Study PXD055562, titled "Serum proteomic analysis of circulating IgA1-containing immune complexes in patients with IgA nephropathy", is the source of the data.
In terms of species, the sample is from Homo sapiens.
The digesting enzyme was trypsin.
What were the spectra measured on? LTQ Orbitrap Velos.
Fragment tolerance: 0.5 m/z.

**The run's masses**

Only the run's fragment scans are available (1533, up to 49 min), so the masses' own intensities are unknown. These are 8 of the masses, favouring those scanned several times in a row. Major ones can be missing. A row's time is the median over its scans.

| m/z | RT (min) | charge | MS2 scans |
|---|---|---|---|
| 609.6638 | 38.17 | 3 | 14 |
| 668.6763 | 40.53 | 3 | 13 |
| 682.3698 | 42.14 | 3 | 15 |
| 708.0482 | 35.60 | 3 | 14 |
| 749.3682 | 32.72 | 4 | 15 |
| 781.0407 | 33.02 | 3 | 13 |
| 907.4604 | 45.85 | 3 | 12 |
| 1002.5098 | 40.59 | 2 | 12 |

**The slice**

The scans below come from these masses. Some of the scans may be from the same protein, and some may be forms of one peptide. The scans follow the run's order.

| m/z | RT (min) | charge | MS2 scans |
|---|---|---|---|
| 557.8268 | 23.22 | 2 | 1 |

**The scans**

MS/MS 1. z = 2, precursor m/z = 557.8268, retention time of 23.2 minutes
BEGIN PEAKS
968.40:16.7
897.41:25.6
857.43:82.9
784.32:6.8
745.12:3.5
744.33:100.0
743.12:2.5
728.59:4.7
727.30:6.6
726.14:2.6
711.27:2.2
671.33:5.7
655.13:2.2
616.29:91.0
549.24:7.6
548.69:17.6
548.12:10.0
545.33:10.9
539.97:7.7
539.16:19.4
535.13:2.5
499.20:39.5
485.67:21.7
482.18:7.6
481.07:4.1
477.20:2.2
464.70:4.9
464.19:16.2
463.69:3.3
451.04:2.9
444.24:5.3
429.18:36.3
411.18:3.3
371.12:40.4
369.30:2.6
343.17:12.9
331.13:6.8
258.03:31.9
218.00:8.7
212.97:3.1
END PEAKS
Fragment ions: 857.43 [y8+], 429.18 [y8++], 258.03 [b2+], 539.16 [b5-H2O+], 548.69 [precursor-H2O++], 968.40 [b9+], 539.97 [b5-H2O+ iso1], 331.13 [y3+], 784.32 [b7+], 444.24 [y4+]
Leading candidate: QEVSINIAIK
Estimated probability: 60%

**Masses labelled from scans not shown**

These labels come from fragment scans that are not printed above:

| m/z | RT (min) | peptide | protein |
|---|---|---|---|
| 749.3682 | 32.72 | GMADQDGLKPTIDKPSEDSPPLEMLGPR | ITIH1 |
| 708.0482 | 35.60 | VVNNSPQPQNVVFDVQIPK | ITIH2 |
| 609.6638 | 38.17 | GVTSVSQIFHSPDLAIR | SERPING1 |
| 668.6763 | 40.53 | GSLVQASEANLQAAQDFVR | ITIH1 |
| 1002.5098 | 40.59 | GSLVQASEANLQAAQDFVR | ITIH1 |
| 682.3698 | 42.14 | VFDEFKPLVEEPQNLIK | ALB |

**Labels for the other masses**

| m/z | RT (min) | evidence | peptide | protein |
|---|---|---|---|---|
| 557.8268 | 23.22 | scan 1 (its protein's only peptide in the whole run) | QEVSINIAIK (uncertain) | ME2, if the peptide is right (rests on one peptide) |
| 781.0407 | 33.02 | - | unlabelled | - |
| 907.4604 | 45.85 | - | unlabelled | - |